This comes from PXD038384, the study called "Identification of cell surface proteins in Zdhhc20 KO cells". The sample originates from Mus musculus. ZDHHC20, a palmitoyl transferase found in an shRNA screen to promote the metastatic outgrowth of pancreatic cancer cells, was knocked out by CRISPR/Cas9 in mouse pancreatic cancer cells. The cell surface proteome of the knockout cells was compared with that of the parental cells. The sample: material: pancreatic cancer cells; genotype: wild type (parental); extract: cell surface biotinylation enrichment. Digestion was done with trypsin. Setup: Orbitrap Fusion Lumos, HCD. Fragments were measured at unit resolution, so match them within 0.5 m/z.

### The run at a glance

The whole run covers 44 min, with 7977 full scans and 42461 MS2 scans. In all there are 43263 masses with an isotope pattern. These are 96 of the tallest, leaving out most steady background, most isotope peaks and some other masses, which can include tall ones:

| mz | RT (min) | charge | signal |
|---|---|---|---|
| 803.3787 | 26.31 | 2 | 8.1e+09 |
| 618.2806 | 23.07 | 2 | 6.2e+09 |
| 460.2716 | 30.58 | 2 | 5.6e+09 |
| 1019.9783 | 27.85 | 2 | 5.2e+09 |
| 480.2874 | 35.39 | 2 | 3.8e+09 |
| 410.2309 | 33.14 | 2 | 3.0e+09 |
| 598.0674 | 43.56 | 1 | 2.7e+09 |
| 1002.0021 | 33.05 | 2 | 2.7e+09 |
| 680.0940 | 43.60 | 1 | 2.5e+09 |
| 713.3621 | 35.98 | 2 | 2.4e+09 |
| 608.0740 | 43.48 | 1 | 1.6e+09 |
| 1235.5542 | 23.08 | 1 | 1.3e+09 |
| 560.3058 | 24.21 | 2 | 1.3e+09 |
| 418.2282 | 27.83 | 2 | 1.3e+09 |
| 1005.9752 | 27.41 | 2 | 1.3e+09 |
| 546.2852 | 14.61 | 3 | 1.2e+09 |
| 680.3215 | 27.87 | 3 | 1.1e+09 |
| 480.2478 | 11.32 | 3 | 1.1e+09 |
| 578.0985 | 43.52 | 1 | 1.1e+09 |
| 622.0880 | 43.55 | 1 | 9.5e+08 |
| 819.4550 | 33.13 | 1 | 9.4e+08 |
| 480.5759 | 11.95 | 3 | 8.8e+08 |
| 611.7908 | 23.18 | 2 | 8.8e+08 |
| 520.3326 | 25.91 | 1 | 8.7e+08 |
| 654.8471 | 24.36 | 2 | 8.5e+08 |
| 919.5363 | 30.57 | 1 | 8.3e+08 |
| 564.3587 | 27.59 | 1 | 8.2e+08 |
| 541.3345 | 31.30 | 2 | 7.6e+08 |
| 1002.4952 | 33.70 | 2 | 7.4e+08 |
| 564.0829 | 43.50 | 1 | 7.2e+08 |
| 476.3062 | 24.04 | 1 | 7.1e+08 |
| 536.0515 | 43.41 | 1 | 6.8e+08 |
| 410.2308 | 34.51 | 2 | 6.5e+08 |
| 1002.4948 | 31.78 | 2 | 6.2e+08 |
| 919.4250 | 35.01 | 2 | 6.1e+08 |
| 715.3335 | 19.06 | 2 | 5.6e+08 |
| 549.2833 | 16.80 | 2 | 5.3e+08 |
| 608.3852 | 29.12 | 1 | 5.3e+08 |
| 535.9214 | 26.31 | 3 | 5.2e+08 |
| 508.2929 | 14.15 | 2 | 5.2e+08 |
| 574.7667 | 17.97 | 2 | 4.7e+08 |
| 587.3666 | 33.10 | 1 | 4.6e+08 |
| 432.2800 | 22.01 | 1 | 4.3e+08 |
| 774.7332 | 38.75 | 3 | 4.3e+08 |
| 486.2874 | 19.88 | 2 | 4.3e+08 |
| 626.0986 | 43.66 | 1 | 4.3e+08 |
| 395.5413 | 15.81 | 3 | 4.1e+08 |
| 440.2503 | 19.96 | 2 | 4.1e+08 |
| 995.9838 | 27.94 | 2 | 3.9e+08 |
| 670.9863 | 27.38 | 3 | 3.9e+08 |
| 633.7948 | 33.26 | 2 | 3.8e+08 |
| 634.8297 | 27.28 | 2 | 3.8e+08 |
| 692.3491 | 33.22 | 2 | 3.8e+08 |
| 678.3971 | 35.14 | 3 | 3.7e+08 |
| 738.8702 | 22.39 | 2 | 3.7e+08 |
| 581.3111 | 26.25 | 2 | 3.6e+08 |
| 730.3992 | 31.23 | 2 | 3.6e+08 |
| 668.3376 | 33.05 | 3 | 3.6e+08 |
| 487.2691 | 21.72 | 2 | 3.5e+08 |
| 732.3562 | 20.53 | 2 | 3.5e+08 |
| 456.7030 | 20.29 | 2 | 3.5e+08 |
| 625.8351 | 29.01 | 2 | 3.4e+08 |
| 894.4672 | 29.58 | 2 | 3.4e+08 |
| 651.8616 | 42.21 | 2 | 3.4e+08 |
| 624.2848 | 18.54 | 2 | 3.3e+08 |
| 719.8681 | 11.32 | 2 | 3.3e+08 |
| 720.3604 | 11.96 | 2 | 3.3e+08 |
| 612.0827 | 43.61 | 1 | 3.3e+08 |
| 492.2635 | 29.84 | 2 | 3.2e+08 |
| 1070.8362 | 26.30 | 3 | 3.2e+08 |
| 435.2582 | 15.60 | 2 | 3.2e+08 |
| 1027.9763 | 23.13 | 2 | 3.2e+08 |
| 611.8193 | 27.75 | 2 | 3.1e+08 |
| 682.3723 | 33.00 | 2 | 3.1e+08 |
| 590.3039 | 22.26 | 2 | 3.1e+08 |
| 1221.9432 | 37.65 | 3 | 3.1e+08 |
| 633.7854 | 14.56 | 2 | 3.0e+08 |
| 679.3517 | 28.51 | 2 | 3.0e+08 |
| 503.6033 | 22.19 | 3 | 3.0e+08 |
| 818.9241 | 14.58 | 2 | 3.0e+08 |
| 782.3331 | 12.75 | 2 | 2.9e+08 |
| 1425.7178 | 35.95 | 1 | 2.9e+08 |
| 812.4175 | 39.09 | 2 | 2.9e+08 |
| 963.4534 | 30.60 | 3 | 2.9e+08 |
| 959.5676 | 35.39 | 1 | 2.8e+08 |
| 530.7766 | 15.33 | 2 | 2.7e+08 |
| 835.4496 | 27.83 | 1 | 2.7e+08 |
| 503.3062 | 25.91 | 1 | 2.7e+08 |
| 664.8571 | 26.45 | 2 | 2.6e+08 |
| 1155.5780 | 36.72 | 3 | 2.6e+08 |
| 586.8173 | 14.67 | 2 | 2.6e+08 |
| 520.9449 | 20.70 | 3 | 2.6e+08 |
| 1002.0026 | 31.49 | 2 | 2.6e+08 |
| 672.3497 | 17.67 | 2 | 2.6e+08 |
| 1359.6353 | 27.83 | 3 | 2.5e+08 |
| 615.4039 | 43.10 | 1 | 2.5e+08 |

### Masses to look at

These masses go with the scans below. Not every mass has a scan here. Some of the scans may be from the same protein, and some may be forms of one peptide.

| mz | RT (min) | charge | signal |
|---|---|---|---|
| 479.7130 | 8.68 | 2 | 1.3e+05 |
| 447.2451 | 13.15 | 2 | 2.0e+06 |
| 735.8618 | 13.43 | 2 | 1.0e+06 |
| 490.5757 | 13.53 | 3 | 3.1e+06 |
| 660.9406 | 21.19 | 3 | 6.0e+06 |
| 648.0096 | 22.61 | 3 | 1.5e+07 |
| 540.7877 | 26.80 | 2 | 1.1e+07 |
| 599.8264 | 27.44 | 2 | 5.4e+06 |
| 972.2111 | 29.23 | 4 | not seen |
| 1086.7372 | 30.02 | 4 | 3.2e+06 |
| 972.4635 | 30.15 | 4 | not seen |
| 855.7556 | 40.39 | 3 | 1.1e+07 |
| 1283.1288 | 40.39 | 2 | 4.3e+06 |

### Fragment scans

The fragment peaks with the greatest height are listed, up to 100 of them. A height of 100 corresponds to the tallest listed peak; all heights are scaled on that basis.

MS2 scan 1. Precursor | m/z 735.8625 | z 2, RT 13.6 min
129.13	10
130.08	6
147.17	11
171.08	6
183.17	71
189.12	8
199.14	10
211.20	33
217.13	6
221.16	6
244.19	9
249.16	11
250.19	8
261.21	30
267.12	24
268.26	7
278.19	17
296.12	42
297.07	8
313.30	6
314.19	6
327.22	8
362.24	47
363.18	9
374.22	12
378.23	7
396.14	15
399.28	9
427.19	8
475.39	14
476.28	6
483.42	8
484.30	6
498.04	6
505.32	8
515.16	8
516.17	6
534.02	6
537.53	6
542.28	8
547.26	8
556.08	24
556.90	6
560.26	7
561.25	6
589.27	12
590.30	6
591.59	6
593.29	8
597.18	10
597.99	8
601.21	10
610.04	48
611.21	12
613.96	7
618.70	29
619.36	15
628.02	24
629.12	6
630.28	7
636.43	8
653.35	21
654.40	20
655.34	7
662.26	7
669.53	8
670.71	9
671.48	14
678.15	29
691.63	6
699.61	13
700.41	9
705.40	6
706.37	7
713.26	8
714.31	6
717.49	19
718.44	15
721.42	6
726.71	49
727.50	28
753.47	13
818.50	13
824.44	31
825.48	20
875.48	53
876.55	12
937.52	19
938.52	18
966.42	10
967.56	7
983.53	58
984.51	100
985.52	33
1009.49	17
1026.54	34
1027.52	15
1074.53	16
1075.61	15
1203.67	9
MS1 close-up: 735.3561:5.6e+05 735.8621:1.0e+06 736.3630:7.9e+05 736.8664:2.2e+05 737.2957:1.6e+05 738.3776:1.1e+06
Interpreted peaks: 753.47 = y7; 824.44 = y8 +A; 937.52 = y9 +L; 1074.53 = y10 +H; 1203.67 = y11 +E; 267.12 = b2 +EH; 396.14 = b3 +E; 717.49 = b6 +HLA; 249.16 = b2-H2O; 378.23 = b3-H2O; 515.16 = b4-H2O; 505.32 = a4; 726.71 = prec-H2O++; 825.48 = y8 isotope
Leading candidate: EHEHLAVAYSTGR picked at isotope +1
Certainty: confident

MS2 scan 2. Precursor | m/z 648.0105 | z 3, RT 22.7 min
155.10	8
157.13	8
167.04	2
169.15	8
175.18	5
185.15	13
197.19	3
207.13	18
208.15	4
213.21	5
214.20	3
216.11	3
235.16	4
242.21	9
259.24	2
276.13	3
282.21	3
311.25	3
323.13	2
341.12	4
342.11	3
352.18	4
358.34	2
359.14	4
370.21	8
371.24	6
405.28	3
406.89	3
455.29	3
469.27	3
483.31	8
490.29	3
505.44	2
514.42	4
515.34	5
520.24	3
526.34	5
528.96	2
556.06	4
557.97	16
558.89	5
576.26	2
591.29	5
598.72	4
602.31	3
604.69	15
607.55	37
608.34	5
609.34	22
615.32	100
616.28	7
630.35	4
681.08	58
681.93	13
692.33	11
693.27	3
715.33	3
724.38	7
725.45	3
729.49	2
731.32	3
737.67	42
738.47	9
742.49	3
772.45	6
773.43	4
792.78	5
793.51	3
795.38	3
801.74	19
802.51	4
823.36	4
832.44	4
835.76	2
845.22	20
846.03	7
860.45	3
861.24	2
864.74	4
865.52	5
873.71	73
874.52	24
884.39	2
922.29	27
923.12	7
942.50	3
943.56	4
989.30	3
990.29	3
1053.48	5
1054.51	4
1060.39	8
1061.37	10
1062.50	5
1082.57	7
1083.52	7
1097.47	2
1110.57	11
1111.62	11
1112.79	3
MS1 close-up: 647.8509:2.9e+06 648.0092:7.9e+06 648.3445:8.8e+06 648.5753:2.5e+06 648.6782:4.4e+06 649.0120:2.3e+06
Interpreted peaks: 175.18 = y1 +R; 359.14 = y3 +PS; 515.34 = y4 +R; 557.97 = y10++; 607.55 = y11++ +V; 681.08 = y12++ +F; 737.67 = y13++ +L; 801.74 = y14++ +Q; 845.22 = y15++ +S; 873.71 = y16++ +G; 922.29 = y17++ +P; 615.32 = y17+++; 197.19 = b2 +VP; 469.27 = b5 +GSQ; 729.49 = b7 +LF; 157.13 = y1-H2O; 169.15 = a2
Leading candidate: VPGSQLFVSSQAPERPSR
Certainty: confident

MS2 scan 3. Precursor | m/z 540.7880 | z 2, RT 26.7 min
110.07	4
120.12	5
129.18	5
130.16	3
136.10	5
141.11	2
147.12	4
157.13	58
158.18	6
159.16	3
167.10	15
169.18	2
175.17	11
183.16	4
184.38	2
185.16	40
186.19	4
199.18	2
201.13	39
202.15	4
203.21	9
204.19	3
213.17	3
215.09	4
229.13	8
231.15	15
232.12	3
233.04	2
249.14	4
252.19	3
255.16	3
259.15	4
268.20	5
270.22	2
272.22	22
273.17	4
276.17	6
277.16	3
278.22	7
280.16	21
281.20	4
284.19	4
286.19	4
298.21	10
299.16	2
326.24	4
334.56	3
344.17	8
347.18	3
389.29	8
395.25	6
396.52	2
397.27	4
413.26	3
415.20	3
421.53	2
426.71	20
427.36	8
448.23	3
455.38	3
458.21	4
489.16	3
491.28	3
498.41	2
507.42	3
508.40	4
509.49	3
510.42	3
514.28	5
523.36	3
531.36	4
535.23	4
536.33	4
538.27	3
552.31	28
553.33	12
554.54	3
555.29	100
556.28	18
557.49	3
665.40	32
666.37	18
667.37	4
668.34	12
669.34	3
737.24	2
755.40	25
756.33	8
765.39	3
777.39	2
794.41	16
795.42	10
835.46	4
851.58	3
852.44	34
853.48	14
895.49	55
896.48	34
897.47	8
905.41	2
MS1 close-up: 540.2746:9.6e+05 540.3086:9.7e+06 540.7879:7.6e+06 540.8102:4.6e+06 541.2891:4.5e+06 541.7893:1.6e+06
Interpreted peaks: 175.17 = y1 +R; 272.22 = y2 +P; 458.21 = y4 +GE; 555.29 = y5 +P; 668.34 = y6 +L; 755.40 = y7 +S; 852.44 = y8 +P; 426.71 = y8++; 229.13 = b2 +DL; 326.24 = b3 +P; 413.26 = b4 +S; 157.13 = y1-H2O; 255.16 = y2-NH3; 538.27 = y5-NH3; 835.46 = y8-NH3; 395.25 = b4-H2O; 201.13 = a2; 298.21 = a3; 556.28 = y5 isotope; 669.34 = y6 isotope; 756.33 = y7 isotope; 853.48 = y8 isotope
Leading candidate: DLPSLPGEPR
Certainty: confident

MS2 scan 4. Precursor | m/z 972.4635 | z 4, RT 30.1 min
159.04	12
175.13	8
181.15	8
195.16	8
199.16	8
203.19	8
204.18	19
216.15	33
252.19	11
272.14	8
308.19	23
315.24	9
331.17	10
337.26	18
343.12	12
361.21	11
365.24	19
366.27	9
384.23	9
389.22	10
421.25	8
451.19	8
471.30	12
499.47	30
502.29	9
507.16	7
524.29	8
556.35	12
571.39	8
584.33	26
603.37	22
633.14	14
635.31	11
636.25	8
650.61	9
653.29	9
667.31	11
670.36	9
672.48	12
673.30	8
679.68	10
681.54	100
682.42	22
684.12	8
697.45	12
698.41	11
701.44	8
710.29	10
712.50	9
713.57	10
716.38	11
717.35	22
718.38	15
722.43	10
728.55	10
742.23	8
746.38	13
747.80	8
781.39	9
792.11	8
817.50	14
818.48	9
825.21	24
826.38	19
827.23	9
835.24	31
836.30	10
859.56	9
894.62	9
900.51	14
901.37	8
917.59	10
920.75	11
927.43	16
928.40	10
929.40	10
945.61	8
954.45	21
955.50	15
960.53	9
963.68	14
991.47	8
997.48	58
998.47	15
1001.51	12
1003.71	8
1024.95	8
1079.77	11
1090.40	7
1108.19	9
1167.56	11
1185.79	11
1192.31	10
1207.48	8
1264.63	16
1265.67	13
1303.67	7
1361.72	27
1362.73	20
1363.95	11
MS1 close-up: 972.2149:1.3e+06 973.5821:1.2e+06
Interpreted peaks: 331.17 = y3 +SPK; 746.38 = y6 +HYD; 900.51 = y8 +PG; 997.48 = y9 +P; 499.47 = y9++; 1167.56 = y11 +GL; 1264.63 = y12 +P; 1361.72 = y13 +P; 681.54 = y13++; 835.24 = y16++ +PPL; 203.19 = b2 +DS; 361.21 = b4 +GT; 181.15 = b4++; 524.29 = b5 +Y; 653.29 = b6 +E; 781.39 = b7 +Q; 343.12 = b4-H2O; 635.31 = b6-H2O; 175.13 = a2; 901.37 = y8 isotope; 998.47 = y9 isotope; 1265.67 = y12 isotope; 1362.73 = y13 isotope
Leading candidate: DSGTYEQPSPLSHNEESLGSTPPLPPGLPPGHYDSPK picked at isotope +2
Certainty: fairly confident

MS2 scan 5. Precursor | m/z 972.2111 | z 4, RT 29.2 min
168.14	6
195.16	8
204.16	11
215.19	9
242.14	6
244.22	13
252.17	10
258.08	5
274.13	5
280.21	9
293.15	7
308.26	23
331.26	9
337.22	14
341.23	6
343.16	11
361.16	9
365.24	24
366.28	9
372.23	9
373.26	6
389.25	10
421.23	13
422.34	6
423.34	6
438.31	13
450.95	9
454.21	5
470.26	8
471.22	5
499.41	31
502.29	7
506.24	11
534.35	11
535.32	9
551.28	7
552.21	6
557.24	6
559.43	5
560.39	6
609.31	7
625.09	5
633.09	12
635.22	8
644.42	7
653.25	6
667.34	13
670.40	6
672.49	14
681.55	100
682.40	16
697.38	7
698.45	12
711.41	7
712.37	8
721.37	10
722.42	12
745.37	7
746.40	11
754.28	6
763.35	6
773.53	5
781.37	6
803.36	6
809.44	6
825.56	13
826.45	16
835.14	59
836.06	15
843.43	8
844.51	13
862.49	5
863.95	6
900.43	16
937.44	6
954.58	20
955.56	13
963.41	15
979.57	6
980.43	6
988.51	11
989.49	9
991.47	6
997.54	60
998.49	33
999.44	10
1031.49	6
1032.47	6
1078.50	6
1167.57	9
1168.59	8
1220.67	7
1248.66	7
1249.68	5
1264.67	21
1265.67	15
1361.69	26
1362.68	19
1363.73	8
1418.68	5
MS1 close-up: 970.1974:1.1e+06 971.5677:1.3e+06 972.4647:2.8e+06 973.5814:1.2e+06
Interpreted peaks: 244.22 = y2 +PK; 331.26 = y3 +S; 609.31 = y5 +YD; 746.40 = y6 +H; 803.36 = y7 +G; 900.43 = y8 +P; 450.95 = y8++; 997.54 = y9 +P; 499.41 = y9++; 1167.57 = y11 +GL; 1264.67 = y12 +P; 1361.69 = y13 +P; 681.55 = y13++; 835.14 = y16++ +PPL; 361.16 = b4; 653.25 = b6 +YE; 781.37 = b7 +Q; 979.57 = y9-H2O; 980.43 = y9-NH3; 242.14 = b3-H2O; 343.16 = b4-H2O; 506.24 = b5-H2O; 635.22 = b6-H2O; 763.35 = b7-H2O; 937.44 = a9; 998.49 = y9 isotope; 1168.59 = y11 isotope; 1265.67 = y12 isotope; 1362.68 = y13 isotope
Leading candidate: DSGTYEQPSPLSHNEESLGSTPPLPPGLPPGHYDSPK picked at isotope +1
Certainty: leaning
Alternatives: DSGTYEQPSPLSHN(deam)EESLGSTPPLPPGLPPGHYDSPK, doubtful

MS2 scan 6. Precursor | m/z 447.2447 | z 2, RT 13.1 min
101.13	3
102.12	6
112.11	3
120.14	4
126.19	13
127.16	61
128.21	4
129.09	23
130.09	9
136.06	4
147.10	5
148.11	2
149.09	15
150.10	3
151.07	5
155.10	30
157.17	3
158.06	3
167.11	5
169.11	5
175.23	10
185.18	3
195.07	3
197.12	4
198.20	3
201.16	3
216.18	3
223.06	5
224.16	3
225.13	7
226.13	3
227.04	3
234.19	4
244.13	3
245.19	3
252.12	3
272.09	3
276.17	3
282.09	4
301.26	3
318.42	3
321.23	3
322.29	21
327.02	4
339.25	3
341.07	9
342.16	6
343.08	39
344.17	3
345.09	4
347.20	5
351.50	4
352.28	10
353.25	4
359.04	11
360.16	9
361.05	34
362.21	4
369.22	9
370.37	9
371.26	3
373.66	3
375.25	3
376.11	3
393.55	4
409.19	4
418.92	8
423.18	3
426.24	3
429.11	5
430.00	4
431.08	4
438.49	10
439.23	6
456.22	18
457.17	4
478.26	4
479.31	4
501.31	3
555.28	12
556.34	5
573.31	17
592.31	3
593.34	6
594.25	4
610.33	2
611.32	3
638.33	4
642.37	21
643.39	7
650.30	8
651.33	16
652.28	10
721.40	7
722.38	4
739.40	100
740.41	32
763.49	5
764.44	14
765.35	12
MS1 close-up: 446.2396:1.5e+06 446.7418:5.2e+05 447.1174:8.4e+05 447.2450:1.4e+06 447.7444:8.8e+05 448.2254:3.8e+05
Interpreted peaks: 175.23 = y1 +R; 272.09 = y2 +P; 369.22 = y3 +P; 456.22 = y4 +S; 555.28 = y5 +V; 642.37 = y6 +S; 739.40 = y7 +P; 370.37 = y7++; 155.10 = b2 +GP; 252.12 = b3 +P; 339.25 = b4 +S; 158.06 = y1-NH3; 352.28 = y3-NH3; 721.40 = y7-H2O; 234.19 = b3-H2O; 127.16 = a2; 438.49 = prec-H2O++; 457.17 = y4 isotope; 556.34 = y5 isotope; 643.39 = y6 isotope; 740.41 = y7 isotope
Leading candidate: GPPSVSPPR
Certainty: confident

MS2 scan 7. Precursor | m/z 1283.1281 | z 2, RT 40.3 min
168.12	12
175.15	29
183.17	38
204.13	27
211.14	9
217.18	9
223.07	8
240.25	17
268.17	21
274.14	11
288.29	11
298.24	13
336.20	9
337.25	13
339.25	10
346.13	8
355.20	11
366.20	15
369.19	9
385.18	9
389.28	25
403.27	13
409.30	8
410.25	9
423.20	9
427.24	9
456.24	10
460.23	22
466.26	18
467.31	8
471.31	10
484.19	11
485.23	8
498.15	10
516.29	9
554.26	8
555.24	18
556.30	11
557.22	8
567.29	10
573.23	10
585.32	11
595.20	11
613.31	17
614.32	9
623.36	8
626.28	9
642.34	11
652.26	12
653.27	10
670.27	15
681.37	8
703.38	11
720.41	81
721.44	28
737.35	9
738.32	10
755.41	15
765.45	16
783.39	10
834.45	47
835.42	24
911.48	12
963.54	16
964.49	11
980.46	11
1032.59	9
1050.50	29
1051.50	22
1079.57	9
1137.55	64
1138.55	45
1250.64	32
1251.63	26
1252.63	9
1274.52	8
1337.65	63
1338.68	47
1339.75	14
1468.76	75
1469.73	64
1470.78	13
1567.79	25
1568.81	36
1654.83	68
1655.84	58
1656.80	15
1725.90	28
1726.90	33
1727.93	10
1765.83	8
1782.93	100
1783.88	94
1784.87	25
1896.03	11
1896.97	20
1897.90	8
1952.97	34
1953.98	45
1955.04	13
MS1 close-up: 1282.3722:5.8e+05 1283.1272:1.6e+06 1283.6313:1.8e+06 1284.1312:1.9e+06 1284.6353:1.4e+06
Interpreted peaks: 175.15 = y1 +R; 288.29 = y2 +I; 389.28 = y3 +T; 460.23 = y4 +A; 623.36 = y5 +Y; 720.41 = y6 +P; 834.45 = y7 +N; 963.54 = y8 +E; 1050.50 = y9 +S; 1137.55 = y10 +S; 1250.64 = y11 +L; 1337.65 = y12 +S; 1468.76 = y13 +M; 1567.79 = y14 +V; 1654.83 = y15 +S; 1725.90 = y16 +A; 1782.93 = y17 +G; 1896.03 = y18 +L; 1952.97 = y19 +G; 268.17 = b3 +GPI; 355.20 = b4 +S; 484.19 = b5 +E; 613.31 = b6 +E; 670.27 = b7 +G; 783.39 = b8 +L; 911.48 = b10 +GA; 703.38 = y6-NH3; 1765.83 = y17-NH3; 337.25 = b4-H2O; 466.26 = b5-H2O; 595.20 = b6-H2O; 652.26 = b7-H2O; 765.45 = b8-H2O; 980.46 = b11-H2O; 1079.57 = b12-H2O; 240.25 = a3; 456.24 = a5; 585.32 = a6; 642.34 = a7; 755.41 = a8; 1032.59 = y9-H2O or y20-H2O++; 721.44 = y6 isotope; 835.42 = y7 isotope; 964.49 = y8 isotope; 1051.50 = y9 isotope; 1138.55 = y10 isotope; 1251.63 = y11 isotope; 1338.68 = y12 isotope; 1469.73 = y13 isotope; 1655.84 = y15 isotope; 1726.90 = y16 isotope; 1783.88 = y17 isotope; 1953.98 = y19 isotope
Leading candidate: GPISEEGLGASVMSLSSENPYATIR
Certainty: confident

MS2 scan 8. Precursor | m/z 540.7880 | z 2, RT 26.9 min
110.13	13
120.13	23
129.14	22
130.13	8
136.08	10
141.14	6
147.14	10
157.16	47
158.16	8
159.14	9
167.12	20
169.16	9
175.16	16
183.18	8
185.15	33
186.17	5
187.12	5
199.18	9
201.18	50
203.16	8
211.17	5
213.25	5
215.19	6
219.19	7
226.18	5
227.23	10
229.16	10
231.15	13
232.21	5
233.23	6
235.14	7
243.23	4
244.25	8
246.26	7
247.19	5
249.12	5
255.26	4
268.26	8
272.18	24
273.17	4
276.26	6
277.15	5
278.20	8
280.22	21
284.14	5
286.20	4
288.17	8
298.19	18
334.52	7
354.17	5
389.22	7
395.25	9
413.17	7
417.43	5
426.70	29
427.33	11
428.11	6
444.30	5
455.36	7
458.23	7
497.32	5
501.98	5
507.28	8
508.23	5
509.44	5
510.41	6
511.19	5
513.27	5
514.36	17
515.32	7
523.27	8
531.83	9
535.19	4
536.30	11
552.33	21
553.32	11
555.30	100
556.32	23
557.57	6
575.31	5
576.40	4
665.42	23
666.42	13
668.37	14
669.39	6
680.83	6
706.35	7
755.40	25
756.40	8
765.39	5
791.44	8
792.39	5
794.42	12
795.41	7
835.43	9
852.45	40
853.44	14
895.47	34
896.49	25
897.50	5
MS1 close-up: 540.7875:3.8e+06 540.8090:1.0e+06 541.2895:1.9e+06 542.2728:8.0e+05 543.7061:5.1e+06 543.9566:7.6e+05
The same precursor as scan 3 and at about the same time. Shared peaks include scan 3's y1, y2, y4, y5, y6, y7, y8 and y8++.
Interpreted peaks: 175.16 = y1 +R; 272.18 = y2 +P; 458.23 = y4 +GE; 555.30 = y5 +P; 278.20 = y5++; 668.37 = y6 +L; 755.40 = y7 +S; 852.45 = y8 +P; 426.70 = y8++; 229.16 = b2 +DL; 413.17 = b4 +PS; 157.16 = y1-H2O; 835.43 = y8-NH3; 211.17 = b2-H2O; 395.25 = b4-H2O; 791.44 = b8-H2O; 201.18 = a2; 298.19 = a3; 531.83 = prec-H2O++; 556.32 = y5 isotope; 669.39 = y6 isotope; 756.40 = y7 isotope; 792.39 = b8-H2O isotope; 853.44 = y8 isotope
Leading candidate: DLPSLPGEPR
Certainty: confident

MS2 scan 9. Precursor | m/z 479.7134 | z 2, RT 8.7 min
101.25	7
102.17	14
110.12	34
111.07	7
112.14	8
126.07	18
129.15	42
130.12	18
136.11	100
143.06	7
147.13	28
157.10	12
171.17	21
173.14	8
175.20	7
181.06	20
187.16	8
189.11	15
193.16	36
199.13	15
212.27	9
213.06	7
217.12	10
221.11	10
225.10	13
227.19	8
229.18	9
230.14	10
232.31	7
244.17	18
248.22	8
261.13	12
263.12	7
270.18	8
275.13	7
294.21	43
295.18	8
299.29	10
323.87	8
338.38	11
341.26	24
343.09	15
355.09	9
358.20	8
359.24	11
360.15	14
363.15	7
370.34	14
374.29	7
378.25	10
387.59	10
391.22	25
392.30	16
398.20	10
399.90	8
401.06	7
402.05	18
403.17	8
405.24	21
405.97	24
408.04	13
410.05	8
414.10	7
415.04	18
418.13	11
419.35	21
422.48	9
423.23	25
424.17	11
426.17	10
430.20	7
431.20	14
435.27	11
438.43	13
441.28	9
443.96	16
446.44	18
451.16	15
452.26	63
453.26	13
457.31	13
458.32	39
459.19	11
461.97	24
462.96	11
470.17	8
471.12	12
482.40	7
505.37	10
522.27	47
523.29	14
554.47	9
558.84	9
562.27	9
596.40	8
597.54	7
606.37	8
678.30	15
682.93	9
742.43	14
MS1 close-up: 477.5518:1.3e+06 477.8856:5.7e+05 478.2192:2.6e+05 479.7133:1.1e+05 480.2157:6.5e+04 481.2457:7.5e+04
Interpreted peaks: 147.13 = y1 +K; 294.21 = y2 +M(ox); 423.23 = y3 +E; 522.27 = y4 +V; 742.43 = y6 +GY; 217.12 = b2 +ES; 129.15 = y1-H2O; 199.13 = b2-H2O; 102.17 = a1; 189.11 = a2; 136.11 = imm. Y; 523.29 = y4 isotope
Leading candidate: ESGYVEM(ox)K
Certainty: confident

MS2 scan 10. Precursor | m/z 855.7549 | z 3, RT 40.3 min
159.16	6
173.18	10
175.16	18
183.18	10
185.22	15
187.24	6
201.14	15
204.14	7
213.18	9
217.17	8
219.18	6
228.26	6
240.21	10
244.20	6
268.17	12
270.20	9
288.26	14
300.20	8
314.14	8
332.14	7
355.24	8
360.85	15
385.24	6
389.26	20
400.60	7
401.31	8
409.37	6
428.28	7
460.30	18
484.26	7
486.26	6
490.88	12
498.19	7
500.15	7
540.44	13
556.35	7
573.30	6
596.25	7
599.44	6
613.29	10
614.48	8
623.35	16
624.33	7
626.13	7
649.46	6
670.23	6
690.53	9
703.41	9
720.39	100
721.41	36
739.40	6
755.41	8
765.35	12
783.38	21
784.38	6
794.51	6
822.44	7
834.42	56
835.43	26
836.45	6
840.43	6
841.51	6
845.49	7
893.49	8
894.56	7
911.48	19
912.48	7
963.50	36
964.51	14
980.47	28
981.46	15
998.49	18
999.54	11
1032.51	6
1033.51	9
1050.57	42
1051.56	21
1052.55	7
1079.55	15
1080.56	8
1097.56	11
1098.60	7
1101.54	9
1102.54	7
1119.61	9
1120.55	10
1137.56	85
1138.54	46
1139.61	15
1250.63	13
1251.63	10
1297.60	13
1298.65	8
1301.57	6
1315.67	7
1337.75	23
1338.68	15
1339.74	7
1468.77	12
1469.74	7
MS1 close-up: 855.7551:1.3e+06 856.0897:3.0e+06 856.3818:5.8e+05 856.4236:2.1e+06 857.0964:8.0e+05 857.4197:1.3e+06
Same neutral mass as scan 7, in a different charge state and at about the same time. The peaks in common include that scan's y6, y7, y8, y9, y10, y11, y12 and y13.
Interpreted peaks: 175.16 = y1 +R; 288.26 = y2 +I; 389.26 = y3 +T; 460.30 = y4 +A; 623.35 = y5 +Y; 720.39 = y6 +P; 360.85 = y6++; 834.42 = y7 +N; 963.50 = y8 +E; 1050.57 = y9 +S; 1137.56 = y10 +S; 1250.63 = y11 +L; 1337.75 = y12 +S; 1468.77 = y13 +M; 268.17 = b3 +GPI; 355.24 = b4 +S; 484.26 = b5 +E; 613.29 = b6 +E; 670.23 = b7 +G; 783.38 = b8 +L; 840.43 = b9 +G; 911.48 = b10 +A; 998.49 = b11 +S; 1097.56 = b12 +V; 1315.67 = b14 +MS; 270.20 = y2-H2O; 703.41 = y6-NH3; 1033.51 = y9-NH3; 1119.61 = y10-H2O; 1120.55 = y10-NH3; 765.35 = b8-H2O; 822.44 = b9-H2O; 893.49 = b10-H2O; 980.47 = b11-H2O; 1079.55 = b12-H2O; 540.44 = b12-H2O++; 1297.60 = b14-H2O; 649.46 = b14-H2O++; 240.21 = a3; 755.41 = a8; 624.33 = y5 isotope; 721.41 = y6 isotope; 835.43 = y7 isotope; 912.48 = b10 isotope; 964.51 = y8 isotope; 981.46 = b11-H2O isotope; 999.54 = b11 isotope; 1051.56 = y9 isotope; 1080.56 = b12-H2O isotope; 1098.60 = b12 isotope; 1138.54 = y10 isotope; 1251.63 = y11 isotope; 1298.65 = b14-H2O isotope; 1338.68 = y12 isotope; 1469.74 = y13 isotope
Leading candidate: GPISEEGLGASVMSLSSENPYATIR
Certainty: confident

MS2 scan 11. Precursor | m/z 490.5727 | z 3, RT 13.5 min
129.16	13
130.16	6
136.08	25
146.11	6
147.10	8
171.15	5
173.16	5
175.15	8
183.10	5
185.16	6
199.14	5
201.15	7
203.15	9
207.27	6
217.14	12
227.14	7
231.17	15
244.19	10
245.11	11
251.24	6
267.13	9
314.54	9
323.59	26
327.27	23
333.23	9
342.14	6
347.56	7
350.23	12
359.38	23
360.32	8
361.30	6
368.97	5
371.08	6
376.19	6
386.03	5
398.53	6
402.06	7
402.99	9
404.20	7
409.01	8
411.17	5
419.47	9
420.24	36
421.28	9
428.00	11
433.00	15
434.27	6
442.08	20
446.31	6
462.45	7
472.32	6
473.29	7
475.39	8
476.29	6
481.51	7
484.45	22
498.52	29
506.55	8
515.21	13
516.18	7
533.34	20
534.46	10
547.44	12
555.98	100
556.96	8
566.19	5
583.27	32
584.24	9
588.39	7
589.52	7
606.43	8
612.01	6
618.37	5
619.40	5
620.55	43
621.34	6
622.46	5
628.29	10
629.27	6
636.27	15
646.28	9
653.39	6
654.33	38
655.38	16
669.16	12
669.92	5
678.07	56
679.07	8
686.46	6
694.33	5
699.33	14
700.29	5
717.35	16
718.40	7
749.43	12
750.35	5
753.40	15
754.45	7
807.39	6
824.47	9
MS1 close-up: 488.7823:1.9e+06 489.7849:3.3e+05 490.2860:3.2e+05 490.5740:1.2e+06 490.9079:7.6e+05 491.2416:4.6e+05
Interpreted peaks: 175.15 = y1 +R; 333.23 = y3 +TG; 420.24 = y4 +S; 583.27 = y5 +Y; 654.33 = y6 +A; 753.40 = y7 +V; 824.47 = y8 +A; 267.13 = b2 +EH; 533.34 = b4 +EH; 646.28 = b5 +L; 717.35 = b6 +A; 359.38 = b6++; 515.21 = b4-H2O; 628.29 = b5-H2O; 699.33 = b6-H2O; 136.08 = imm. Y; 421.28 = y4 isotope; 584.24 = y5 isotope; 655.38 = y6 isotope; 700.29 = b6-H2O isotope; 718.40 = b6 isotope; 754.45 = y7 isotope
Leading candidate: EHEHLAVAYSTGR
Certainty: fairly confident

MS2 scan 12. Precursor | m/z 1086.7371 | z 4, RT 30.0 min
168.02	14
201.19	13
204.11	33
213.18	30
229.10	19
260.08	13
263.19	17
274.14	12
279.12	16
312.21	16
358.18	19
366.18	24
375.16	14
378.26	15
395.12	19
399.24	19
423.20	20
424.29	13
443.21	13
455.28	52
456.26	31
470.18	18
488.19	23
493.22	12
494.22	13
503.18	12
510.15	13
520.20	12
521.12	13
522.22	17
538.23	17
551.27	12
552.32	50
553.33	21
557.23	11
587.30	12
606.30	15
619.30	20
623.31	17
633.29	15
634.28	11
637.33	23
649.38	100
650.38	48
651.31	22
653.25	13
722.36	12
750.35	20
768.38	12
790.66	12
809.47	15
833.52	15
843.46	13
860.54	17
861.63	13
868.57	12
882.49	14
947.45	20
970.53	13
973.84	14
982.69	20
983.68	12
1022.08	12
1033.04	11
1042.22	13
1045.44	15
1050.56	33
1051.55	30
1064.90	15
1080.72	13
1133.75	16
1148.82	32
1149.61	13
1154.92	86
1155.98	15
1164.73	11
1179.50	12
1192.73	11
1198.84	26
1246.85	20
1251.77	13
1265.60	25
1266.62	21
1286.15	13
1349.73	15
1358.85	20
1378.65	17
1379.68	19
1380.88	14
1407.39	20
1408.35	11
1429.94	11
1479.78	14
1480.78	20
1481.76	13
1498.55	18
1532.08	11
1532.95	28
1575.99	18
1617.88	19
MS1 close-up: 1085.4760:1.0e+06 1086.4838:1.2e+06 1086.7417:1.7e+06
Interpreted peaks: 358.18 = y3 +PNK; 455.28 = y4 +P; 552.32 = y5 +P; 649.38 = y6 +P; 860.54 = y8 +PN; 947.45 = y9 +S; 1050.56 = y10 +C; 1265.60 = y12 +SQ; 1378.65 = y13 +L; 1479.78 = y14 +T; 1164.73 = y21++; 229.10 = b2 +LD; 488.19 = b5 +GSD; 750.35 = b7 +YV; 843.46 = y8-NH3; 470.18 = b5-H2O; 201.19 = a2; 623.31 = a6; 633.29 = b6-H2O or y12++; 722.36 = a7 or y20+++; 553.33 = y5 isotope; 650.38 = y6 isotope; 1266.62 = y12 isotope
Leading candidate: LDGSDYVMPDVSPSYSHYYSNPSYHTLSQCSPNPPPPNK picked at isotope +3
Certainty: tentative
Alternatives: LDGSDYVMPDVSPSYSHYYSNPSYHTLSQ(deam)CSPNPPPPNK picked at isotope +2, doubtful; LDGSDYVMPDVSPSYSHYYSN(deam)PSYHTLSQCSPNPPPPNK picked at isotope +2, doubtful

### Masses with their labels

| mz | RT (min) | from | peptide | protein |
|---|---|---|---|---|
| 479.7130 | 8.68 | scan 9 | ESGYVEM(ox)K | Pear1 |
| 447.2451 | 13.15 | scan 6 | GPPSVSPPR | Pear1 |
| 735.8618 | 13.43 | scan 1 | EHEHLAVAYSTGR picked at isotope +1 | Pear1 |
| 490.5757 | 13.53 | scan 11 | EHEHLAVAYSTGR | Pear1 |
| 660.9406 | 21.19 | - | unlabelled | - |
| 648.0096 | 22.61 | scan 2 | VPGSQLFVSSQAPERPSR | Pear1 |
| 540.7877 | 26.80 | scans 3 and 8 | DLPSLPGEPR | Pear1 |
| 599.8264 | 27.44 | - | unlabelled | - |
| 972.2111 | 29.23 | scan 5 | DSGTYEQPSPLSHNEESLGSTPPLPPGLPPGHYDSPK picked at isotope +1 (uncertain) | Pear1 |
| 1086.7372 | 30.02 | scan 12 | LDGSDYVMPDVSPSYSHYYSNPSYHTLSQCSPNPPPPNK picked at isotope +3 (uncertain) | Pear1 |
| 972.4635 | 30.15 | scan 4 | DSGTYEQPSPLSHNEESLGSTPPLPPGLPPGHYDSPK picked at isotope +2 | Pear1 |
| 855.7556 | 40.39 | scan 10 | GPISEEGLGASVMSLSSENPYATIR | Pear1 |
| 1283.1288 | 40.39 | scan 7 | GPISEEGLGASVMSLSSENPYATIR | Pear1 |

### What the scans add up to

- Scans 1, 2, 3, 4, 5, 6, 7, 8, 9, 10, 11 and 12: 8 peptides of Platelet endothelial aggregation receptor 1 (Pear1, Q8VIK5). These scans cover residues 785-854, 903-954 and 972-1008 of its 1034 residues.